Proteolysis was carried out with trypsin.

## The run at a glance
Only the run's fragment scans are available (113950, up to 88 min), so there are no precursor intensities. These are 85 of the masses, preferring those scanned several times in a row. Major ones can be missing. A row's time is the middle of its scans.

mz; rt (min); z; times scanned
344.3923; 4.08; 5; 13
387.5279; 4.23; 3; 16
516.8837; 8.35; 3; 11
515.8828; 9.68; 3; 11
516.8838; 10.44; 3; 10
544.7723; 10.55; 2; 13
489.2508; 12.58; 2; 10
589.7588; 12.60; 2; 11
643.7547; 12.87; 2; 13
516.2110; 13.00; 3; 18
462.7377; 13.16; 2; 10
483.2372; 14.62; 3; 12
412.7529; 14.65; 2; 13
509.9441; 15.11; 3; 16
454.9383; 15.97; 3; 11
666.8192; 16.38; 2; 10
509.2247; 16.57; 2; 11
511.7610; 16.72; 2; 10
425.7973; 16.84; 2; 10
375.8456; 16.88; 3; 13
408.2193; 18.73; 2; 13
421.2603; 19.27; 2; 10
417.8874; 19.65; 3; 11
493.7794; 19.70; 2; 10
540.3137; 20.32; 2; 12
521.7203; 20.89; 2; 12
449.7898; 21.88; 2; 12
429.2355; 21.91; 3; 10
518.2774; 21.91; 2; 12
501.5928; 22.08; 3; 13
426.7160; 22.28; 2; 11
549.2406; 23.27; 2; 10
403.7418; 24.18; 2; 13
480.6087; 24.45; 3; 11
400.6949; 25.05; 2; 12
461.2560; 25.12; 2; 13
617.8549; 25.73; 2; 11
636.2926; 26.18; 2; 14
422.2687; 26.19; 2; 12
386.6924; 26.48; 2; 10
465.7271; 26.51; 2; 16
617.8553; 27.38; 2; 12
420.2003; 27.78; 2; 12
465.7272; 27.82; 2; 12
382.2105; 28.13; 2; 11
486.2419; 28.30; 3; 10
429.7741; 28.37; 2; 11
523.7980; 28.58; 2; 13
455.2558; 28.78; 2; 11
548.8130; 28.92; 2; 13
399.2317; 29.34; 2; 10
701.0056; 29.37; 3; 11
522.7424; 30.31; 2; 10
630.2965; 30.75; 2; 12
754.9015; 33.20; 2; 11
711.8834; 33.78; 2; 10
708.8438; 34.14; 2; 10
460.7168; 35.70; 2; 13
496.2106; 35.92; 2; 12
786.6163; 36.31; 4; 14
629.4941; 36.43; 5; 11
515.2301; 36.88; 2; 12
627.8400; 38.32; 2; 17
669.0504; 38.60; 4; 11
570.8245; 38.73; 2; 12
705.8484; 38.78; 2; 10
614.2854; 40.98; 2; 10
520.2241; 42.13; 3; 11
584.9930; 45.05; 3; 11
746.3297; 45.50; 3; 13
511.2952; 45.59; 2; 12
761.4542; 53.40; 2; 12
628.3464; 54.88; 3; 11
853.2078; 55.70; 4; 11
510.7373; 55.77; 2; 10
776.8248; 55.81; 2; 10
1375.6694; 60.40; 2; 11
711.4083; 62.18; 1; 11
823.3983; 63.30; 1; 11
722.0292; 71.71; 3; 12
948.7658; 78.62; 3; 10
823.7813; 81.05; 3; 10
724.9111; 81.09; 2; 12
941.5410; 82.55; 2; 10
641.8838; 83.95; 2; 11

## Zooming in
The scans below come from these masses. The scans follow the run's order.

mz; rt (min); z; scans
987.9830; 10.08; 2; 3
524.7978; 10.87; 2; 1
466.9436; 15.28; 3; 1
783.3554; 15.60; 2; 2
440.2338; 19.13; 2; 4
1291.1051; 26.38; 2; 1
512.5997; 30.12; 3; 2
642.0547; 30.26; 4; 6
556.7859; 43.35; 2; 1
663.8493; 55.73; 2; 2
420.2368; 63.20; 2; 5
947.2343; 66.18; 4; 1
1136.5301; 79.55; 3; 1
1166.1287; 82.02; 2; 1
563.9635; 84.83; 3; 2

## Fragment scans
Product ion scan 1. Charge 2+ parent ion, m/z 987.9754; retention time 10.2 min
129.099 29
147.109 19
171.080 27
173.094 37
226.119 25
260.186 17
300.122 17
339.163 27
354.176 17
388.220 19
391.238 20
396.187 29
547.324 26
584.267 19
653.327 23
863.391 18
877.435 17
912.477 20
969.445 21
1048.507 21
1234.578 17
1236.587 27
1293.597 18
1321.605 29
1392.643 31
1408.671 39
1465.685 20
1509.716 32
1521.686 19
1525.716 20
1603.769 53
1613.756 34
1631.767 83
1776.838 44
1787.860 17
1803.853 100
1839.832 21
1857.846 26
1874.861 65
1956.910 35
First choice: VPQQEASNQDQSDGVMIK selected as M+1 (0.90)
Assignments:
391.238	y3
547.324	y5
1234.578	y11
1321.605	y12
1392.643	y13
1521.686	y14
1874.861	y17
653.327	b6
1857.846	y17-NH3
354.176	internal PQQ

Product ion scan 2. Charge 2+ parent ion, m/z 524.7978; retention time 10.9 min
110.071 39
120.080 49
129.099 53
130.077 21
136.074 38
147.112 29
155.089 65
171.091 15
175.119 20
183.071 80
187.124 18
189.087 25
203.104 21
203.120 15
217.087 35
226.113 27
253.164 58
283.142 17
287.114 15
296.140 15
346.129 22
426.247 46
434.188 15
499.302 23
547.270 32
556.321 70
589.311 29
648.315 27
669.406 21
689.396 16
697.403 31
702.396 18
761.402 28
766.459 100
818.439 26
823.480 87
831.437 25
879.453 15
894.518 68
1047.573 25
First choice: GPAGPIGPVGAR (0.99)
Assignments:
175.119	y1
499.302	y5
556.321	y6
669.406	y7
766.459	y8
823.480	y9
894.518	y10
283.142	b4

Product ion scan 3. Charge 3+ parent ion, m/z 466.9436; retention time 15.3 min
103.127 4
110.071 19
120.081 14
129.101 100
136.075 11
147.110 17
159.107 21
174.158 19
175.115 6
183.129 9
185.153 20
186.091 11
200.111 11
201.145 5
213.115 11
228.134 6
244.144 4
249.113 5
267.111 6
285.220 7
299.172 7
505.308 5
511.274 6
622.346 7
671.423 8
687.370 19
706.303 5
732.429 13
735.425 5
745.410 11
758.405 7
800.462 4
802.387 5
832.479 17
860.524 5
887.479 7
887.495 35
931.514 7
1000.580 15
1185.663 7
First choice: VLNAISEARPSIK selected as M+1 (0.99)
Assignments:
147.110	y1
671.423	y6
800.462	y7
887.495	y8
1000.580	y9
1185.663	y11
129.101	y1-H2O

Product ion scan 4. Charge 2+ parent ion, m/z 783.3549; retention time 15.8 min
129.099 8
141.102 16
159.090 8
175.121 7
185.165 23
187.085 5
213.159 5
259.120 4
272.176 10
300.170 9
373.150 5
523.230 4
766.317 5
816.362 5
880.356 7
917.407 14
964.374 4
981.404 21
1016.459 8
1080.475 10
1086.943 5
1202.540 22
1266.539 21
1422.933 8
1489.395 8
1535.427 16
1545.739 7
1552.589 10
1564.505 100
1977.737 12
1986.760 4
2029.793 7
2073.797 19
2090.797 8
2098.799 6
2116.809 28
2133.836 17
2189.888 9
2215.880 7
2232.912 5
First choice: LWGEVTNNESM(+15.99)NR (0.99)
Assignments:
175.121	y1
523.230	y4
766.317	y6
880.356	y7
981.404	y8
1080.475	y9
1266.539	y11
300.170	b2
816.362	y7-CH4SO
917.407	y8-CH4SO
964.374	y8-NH3
1202.540	y11-CH4SO
272.176	a2
373.150	internal WGE
159.090	immonium W

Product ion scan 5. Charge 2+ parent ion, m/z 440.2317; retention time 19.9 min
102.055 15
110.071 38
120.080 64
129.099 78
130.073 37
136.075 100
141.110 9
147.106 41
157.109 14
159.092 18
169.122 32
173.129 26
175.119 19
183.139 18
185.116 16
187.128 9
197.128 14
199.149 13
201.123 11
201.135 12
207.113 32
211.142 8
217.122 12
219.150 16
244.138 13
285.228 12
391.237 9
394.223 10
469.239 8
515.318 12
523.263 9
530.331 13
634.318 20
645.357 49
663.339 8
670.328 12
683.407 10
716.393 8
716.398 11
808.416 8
First choice: AYDELLR (0.85)
Assignments:
175.119	y1
530.331	y4
645.357	y5
808.416	y6
157.109	y1-H2O
207.113	a2
102.055	immonium E
136.075	immonium Y

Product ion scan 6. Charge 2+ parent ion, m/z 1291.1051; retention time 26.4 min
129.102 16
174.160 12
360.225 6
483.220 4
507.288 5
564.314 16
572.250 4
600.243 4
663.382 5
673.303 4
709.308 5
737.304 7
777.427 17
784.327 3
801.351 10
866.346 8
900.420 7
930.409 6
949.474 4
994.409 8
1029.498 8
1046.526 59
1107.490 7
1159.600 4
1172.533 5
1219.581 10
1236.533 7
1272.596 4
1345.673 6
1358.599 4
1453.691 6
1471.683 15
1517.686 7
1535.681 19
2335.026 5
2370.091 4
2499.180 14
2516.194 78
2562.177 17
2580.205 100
First choice: SVEM(+15.99)HHEQLEEGLPGDNVGFNVK (0.99)
Assignments:
360.225	y3
507.288	y4
564.314	y5
663.382	y6
777.427	y7
949.474	y9
1046.526	y10
1345.673	y13
600.243	b5
737.304	b6
866.346	b7
994.409	b8
1107.490	b9
1236.533	b10
1535.681	b13
129.102	y1-H2O
1029.498	y10-NH3
673.303	b6-CH4SO
930.409	b8-CH4SO
1172.533	b10-CH4SO
1358.599	b12-CH4SO
1471.683	b13-CH4SO
572.250	a5
709.308	a6
483.220	internal PGDNV

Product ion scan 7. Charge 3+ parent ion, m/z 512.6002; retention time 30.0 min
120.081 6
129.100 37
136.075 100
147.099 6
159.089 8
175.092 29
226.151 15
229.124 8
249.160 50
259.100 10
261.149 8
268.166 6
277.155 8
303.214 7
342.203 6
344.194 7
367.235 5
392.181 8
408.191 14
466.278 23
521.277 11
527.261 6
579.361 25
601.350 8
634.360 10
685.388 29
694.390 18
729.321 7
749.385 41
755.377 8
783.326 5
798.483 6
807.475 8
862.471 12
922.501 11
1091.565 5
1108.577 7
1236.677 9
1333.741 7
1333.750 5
First choice: DSPKWDLDLYKR (0.99)
Assignments:
303.214	y2
466.278	y3
579.361	y4
694.390	y5
807.475	y6
922.501	y7
1108.577	y8
1236.677	y9
1333.741	y10
729.321	b6
1091.565	y8-NH3
342.203	internal LDL
392.181	internal DLY
527.261	internal PKWD
755.377	internal PKWDLD
136.075	immonium Y

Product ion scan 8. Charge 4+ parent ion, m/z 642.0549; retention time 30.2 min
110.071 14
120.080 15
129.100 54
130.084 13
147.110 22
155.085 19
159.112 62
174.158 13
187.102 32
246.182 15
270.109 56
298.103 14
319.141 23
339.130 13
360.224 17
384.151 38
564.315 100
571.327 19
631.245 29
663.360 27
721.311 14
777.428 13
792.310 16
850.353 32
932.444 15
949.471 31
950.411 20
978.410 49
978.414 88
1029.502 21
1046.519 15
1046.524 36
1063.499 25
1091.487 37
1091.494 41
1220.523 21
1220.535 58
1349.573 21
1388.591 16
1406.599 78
Compared with scan 6, this peptide measures about 16.01 Da lighter. Recurring here: that scan's y3, y5, y7, y9 and y10. Shifted by that mass: scan 6's b6 to 721.311, b7 to 850.353, b8 to 978.410, b9 to 1091.494, b10 to 1220.535.
First choice: SVEMHHEQLEEGLPGDNVGFNVK (0.99)
Assignments:
147.110	y1
246.182	y2
360.224	y3
564.315	y5
777.428	y7
949.471	y9
1046.524	y10
721.311	b6
850.353	b7
978.410	b8
1091.494	b9
1220.535	b10
1349.573	b11
1406.599	b12
130.084	y1-NH3
932.444	y9-NH3
1029.502	y10-NH3
1388.591	b12-H2O
159.112	a2
950.411	a8
1063.499	a9
270.109	internal PGD
319.141	internal GFN
384.151	internal PGDN
110.071	immonium H
120.080	immonium F

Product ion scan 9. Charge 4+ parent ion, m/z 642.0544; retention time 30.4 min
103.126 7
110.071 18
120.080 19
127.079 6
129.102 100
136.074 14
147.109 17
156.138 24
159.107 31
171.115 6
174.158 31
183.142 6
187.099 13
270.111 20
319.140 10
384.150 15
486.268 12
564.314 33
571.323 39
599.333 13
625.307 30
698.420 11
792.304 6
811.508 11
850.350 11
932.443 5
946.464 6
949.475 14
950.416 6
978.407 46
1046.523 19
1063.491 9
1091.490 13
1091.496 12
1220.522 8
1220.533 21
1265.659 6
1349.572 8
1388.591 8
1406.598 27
The same precursor as scan 8 and at about the same time. Recurring here: that scan's b8, b9, b10, b11, b12, y5, y9 and y10.
First choice: SVEMHHEQLEEGLPGDNVGFNVK (0.90)
Assignments:
564.314	y5
949.475	y9
1046.523	y10
850.350	b7
978.407	b8
1091.496	b9
1220.533	b10
1349.572	b11
1406.598	b12
129.102	y1-H2O
932.443	y9-NH3
1388.591	b12-H2O
950.416	a8
1063.491	a9
319.140	internal GFN
384.150	internal PGDN
110.071	immonium H
120.080	immonium F

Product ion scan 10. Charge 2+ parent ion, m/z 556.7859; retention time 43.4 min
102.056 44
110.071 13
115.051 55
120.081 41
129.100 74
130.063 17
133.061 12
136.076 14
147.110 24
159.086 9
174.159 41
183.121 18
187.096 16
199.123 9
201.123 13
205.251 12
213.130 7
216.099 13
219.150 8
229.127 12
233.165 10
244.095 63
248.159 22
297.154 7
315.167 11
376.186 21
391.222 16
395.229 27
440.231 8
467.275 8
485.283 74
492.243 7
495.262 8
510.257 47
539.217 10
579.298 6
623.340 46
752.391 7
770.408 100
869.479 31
First choice: GGEVFIDFTK (0.99)
Assignments:
147.110	y1
248.159	y2
395.229	y3
510.257	y4
623.340	y5
770.408	y6
869.479	y7
115.051	b2
244.095	b3
492.243	y4-H2O
752.391	y6-H2O
216.099	a3
376.186	internal EVF
102.056	immonium E
120.081	immonium F

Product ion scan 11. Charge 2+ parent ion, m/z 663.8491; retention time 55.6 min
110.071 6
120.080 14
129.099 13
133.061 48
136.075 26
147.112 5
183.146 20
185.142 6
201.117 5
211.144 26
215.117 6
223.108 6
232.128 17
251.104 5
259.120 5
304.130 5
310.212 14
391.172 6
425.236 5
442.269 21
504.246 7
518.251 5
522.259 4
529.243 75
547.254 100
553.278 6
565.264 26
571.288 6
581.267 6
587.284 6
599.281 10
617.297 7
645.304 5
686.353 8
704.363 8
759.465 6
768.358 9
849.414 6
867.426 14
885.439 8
First choice: YSGTLYTVPLVN (0.90)
Assignments:
133.061	y1
232.128	y2
442.269	y4
251.104	b2
522.259	b5
885.439	b8
425.236	y4-NH3
504.246	b5-H2O
768.358	b7-H2O
867.426	b8-H2O
223.108	a2
310.212	internal VPL
136.075	immonium Y

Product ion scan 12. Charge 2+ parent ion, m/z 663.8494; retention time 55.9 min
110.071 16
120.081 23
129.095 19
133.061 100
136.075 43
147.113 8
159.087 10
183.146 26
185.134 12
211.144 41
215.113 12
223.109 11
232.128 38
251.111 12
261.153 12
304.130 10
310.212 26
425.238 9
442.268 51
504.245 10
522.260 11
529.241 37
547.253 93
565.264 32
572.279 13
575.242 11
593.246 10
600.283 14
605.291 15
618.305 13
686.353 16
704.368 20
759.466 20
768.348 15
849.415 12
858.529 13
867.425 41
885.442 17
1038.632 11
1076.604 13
The same precursor as scan 11 and at about the same time. Recurring here: scan 11's b5, b8, y1, y2 and y4.
First choice: YSGTLYTVPLVN (0.90)
Assignments:
133.061	y1
232.128	y2
442.268	y4
1076.604	y10
522.260	b5
885.442	b8
425.238	y4-NH3
504.245	b5-H2O
768.348	b7-H2O
867.425	b8-H2O
223.109	a2
310.212	internal VPL
136.075	immonium Y

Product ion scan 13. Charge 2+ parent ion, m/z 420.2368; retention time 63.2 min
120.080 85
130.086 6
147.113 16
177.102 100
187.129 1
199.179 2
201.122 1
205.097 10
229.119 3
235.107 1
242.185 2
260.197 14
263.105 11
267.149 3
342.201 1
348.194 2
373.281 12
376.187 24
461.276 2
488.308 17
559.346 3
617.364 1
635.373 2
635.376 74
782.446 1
First choice: GFFDLLK (0.90); GFFDILK (0.05)
The sequence fits with Ile and with Leu.
Assignments (top candidate):
147.113	y1
260.197	y2
373.281	y3
488.308	y4
635.376	y5
782.446	y6
205.097	b2
130.086	y1-NH3
242.185	y2-H2O
617.364	y5-H2O
177.102	a2
201.122	internal DL-CO
229.119	internal DL
235.107	internal FD-CO
263.105	internal FD
342.201	internal DLL
376.187	internal FDL
120.080	immonium F

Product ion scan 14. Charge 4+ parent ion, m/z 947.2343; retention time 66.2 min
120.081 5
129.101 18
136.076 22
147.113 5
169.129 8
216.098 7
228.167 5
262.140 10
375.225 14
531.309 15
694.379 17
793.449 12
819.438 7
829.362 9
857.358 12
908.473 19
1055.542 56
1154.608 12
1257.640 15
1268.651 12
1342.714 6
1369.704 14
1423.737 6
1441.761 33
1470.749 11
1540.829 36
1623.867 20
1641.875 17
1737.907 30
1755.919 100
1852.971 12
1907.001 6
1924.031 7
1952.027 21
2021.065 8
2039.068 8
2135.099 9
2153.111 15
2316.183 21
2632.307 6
First choice: VKENLFFNHQLAVTNPVSNYTTNVFDVYGVIDK (0.99)
Assignments:
147.113	y1
262.140	y2
375.225	y3
531.309	y5
694.379	y6
793.449	y7
908.473	y8
1055.542	y9
1154.608	y10
1268.651	y11
1369.704	y12
1470.749	y13
1257.640	b10
1441.761	b12
1540.829	b13
1641.875	b14
1755.919	b15
1852.971	b16
1952.027	b17
2039.068	b18
2153.111	b19
2316.183	b20
2632.307	b23
129.101	y1-H2O
1423.737	b12-H2O
1623.867	b14-H2O
1737.907	b15-H2O
2021.065	b18-H2O
2135.099	b19-H2O
216.098	internal TN
120.081	immonium F
136.076	immonium Y

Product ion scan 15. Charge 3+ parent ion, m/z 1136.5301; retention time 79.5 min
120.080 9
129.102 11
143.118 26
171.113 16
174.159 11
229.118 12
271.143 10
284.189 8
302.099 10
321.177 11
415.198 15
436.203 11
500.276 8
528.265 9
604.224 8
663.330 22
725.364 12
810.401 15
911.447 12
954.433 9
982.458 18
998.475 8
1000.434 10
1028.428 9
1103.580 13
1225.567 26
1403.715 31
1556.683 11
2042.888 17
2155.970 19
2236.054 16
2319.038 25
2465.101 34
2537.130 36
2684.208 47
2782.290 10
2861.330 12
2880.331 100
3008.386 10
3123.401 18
First choice: GLLDEPVFAFYLGDADKSEDGGEATFGGIDSSK (0.90)
Assignments:
321.177	y3
436.203	y4
663.330	y7
810.401	y8
911.447	y9
1225.567	y13
1556.683	y16
2042.888	y21
2155.970	y22
2319.038	y23
2537.130	y25
2684.208	y26
2880.331	y28
171.113	b2
528.265	b5
129.102	y1-H2O
143.118	a2
500.276	a5
229.118	internal LD
302.099	internal DAD
725.364	internal PVFAFY
120.080	immonium F

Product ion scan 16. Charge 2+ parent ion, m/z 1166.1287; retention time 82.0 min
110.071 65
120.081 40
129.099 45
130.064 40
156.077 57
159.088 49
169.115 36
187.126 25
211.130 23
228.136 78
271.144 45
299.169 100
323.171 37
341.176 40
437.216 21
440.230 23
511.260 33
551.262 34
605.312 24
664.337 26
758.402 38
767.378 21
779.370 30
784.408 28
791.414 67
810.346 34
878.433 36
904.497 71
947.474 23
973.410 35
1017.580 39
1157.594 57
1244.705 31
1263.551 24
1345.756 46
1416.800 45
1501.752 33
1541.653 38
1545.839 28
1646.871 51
First choice: INALNSATEATNLILSVDETIK selected as M+1 (0.98)
Assignments:
605.312	y5
791.414	y7
904.497	y8
1017.580	y9
1244.705	y11
1345.756	y12
1416.800	y13
1545.839	y14
1646.871	y15
228.136	b2
299.169	b3

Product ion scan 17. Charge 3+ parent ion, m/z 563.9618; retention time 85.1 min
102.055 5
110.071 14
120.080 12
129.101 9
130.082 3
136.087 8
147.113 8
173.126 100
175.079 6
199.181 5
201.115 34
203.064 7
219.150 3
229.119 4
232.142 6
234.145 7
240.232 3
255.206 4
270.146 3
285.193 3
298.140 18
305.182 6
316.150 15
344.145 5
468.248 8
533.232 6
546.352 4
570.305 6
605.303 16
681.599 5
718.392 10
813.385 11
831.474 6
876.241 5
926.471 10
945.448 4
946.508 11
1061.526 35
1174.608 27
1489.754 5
First choice: SLDSLLDDLLHYASK (0.99)
Assignments:
147.113	y1
234.145	y2
305.182	y3
468.248	y4
605.303	y5
718.392	y6
831.474	y7
946.508	y8
1061.526	y9
1174.608	y10
1489.754	y13
316.150	b3
129.101	y1-H2O
298.140	b3-H2O
173.126	a2
229.119	internal LD
344.145	internal LDD
110.071	immonium H

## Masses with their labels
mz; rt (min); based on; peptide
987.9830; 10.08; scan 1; VPQQEASNQDQSDGVMIK selected as M+1
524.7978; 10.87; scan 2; GPAGPIGPVGAR
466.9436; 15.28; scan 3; VLNAISEARPSIK selected as M+1
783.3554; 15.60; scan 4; LWGEVTNNESM(+15.99)NR
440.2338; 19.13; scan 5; AYDELLR
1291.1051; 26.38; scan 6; SVEM(+15.99)HHEQLEEGLPGDNVGFNVK
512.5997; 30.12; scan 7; DSPKWDLDLYKR
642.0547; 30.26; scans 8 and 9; SVEMHHEQLEEGLPGDNVGFNVK
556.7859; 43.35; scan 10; GGEVFIDFTK
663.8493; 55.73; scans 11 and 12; YSGTLYTVPLVN
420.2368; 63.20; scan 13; GFFDLLK
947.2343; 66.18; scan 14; VKENLFFNHQLAVTNPVSNYTTNVFDVYGVIDK
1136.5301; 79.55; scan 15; GLLDEPVFAFYLGDADKSEDGGEATFGGIDSSK
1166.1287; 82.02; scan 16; INALNSATEATNLILSVDETIK selected as M+1
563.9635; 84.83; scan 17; SLDSLLDDLLHYASK